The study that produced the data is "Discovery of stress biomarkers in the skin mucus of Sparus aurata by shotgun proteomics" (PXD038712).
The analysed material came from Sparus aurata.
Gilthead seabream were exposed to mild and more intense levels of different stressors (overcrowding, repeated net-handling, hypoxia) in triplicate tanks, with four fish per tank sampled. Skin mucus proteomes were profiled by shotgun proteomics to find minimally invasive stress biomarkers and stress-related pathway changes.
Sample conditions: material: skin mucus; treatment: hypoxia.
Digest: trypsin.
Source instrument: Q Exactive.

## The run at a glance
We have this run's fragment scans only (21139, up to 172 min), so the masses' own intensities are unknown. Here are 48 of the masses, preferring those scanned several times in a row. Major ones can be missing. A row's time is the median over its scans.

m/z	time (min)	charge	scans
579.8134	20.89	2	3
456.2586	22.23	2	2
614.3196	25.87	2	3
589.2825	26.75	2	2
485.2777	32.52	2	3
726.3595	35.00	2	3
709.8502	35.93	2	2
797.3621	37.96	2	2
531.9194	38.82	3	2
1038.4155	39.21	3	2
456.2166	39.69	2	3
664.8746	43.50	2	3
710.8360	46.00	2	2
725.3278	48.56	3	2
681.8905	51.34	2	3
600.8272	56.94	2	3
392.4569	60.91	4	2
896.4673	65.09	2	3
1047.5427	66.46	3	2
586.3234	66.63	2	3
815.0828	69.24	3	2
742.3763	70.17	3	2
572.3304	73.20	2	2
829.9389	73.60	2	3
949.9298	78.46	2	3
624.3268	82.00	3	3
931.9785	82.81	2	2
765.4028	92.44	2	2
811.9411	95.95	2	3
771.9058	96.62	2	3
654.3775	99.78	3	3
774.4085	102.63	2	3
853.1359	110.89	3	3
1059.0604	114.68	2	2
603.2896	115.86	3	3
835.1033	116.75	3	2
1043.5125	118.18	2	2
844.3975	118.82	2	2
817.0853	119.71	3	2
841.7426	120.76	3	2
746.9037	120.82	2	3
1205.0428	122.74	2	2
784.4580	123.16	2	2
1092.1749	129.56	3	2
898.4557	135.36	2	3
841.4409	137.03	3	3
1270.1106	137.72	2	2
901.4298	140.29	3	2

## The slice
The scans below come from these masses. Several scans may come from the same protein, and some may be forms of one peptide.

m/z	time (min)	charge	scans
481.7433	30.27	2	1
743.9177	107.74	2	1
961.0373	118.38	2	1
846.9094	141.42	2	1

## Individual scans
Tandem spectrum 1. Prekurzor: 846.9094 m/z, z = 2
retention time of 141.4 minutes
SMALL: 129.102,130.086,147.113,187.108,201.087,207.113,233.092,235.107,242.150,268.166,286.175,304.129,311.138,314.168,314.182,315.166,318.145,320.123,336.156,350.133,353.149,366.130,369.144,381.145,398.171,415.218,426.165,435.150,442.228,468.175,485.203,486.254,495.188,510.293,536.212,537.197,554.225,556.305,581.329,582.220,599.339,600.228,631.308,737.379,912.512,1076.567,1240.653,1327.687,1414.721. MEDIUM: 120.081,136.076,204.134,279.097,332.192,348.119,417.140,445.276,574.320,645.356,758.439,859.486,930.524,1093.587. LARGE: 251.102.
Best match: DYSSFYATIAELQGK
Conf.: 75%
Peak assignments:
mz,ion
147.113,y1+
204.134,y2+
332.192,y3+
445.276,y4+
574.320,y5+
645.356,y6+
758.439,y7+
859.486,y8+
930.524,y9+
1093.587,y10+
1240.653,y11+
1327.687,y12+
1414.721,y13+
279.097,b2+
366.130,b3+
600.228,b5+
129.102,y1-H2O+
130.086,y1-NH3+
187.108,y2-NH3+
314.182,y3-H2O+
315.166,y3-NH3+
556.305,y5-H2O+
912.512,y9-H2O+
1076.567,y10-NH3+
348.119,b3-H2O+
435.150,b4-H2O+
582.220,b5-H2O+
251.102,a2+
201.087,int. AE
207.113,int. SF-CO
235.107,int. SF
242.150,int. LQ
268.166,int. ATI-H2O
286.175,int. ATI
311.138,int. FY
318.145,int. YAT-H2O
336.156,int. YAT
398.171,int. SFY
415.218,int. TIAE
442.228,int. AELQ
485.203,int. YSSF
120.081,imm(F)
136.076,imm(Y)

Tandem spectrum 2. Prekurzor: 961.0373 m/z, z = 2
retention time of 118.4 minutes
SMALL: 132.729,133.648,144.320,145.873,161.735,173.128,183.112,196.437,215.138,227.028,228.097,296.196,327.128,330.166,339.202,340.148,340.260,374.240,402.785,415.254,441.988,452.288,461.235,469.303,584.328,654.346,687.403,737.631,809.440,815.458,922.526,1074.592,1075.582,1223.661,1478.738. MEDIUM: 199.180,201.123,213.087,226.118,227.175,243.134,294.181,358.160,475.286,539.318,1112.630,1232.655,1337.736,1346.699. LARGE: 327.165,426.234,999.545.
Best match: LLLEDPQLPSGALIDQAK
Conf.: 99%
Peak assignments:
mz,ion
461.235,y4+
687.403,y6+
815.458,y8+
999.545,y10+
1112.630,y11+
1337.736,y13+
227.175,b2+
340.260,b3+
469.303,b4+
584.328,b5+
809.440,b7+
922.526,b8+
201.123,y2-NH3+
1223.661,y12-NH3+
199.180,a2+
339.202,int. PQL
340.148,int. LED-H2O
358.160,int. LED
426.234,int. QLPS
539.318,int. PSGALI

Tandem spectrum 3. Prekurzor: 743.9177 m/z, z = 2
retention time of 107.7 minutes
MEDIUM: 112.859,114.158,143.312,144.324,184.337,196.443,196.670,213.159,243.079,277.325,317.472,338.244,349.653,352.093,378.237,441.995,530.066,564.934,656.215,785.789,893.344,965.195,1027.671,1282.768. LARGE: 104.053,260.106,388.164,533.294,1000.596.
Best match: MQQVGILLAGTLDK
Conf.: 90%
Peak assignments:
mz,ion
533.294,y5+
1000.596,y10+
260.106,b2+
388.164,b3+
243.079,b2-NH3+
104.053,imm(M)

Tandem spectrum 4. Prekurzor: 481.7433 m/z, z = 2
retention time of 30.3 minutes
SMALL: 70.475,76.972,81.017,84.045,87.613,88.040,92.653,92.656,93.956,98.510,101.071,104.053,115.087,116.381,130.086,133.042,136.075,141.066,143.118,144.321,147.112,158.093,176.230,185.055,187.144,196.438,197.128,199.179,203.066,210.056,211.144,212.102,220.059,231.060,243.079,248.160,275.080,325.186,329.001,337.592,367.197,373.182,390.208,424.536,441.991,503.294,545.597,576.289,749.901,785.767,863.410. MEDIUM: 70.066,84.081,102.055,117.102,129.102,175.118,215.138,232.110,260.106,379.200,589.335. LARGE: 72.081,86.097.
Best match: VC(cam)NPIMTK
Conf.: 99%
Peak assignments:
mz,ion
147.112,y1+
248.160,y2+
379.200,y3+
589.335,y5+
863.410,y7+
260.106,b2+
129.102,y1-H2O+
130.086,y1-NH3+
232.110,a2+
211.144,int. PI
212.102,int. NP
275.080,int. C(cam)N
325.186,int. NPI
70.066,imm(P)
72.081,imm(V)
84.081,imm(K-NH3)
86.097,imm(L/I)
104.053,imm(M)
133.042,imm(C(cam))

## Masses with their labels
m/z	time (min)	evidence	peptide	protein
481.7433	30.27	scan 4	VC(cam)NPIMTK	a variant or close relative of HSPA8
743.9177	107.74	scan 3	MQQVGILLAGTLDK	DAPL1
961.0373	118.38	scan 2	LLLEDPQLPSGALIDQAK	Tripartite motif containing 35-12 (A0A671W8I7)
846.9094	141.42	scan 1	DYSSFYATIAELQGK (uncertain)	-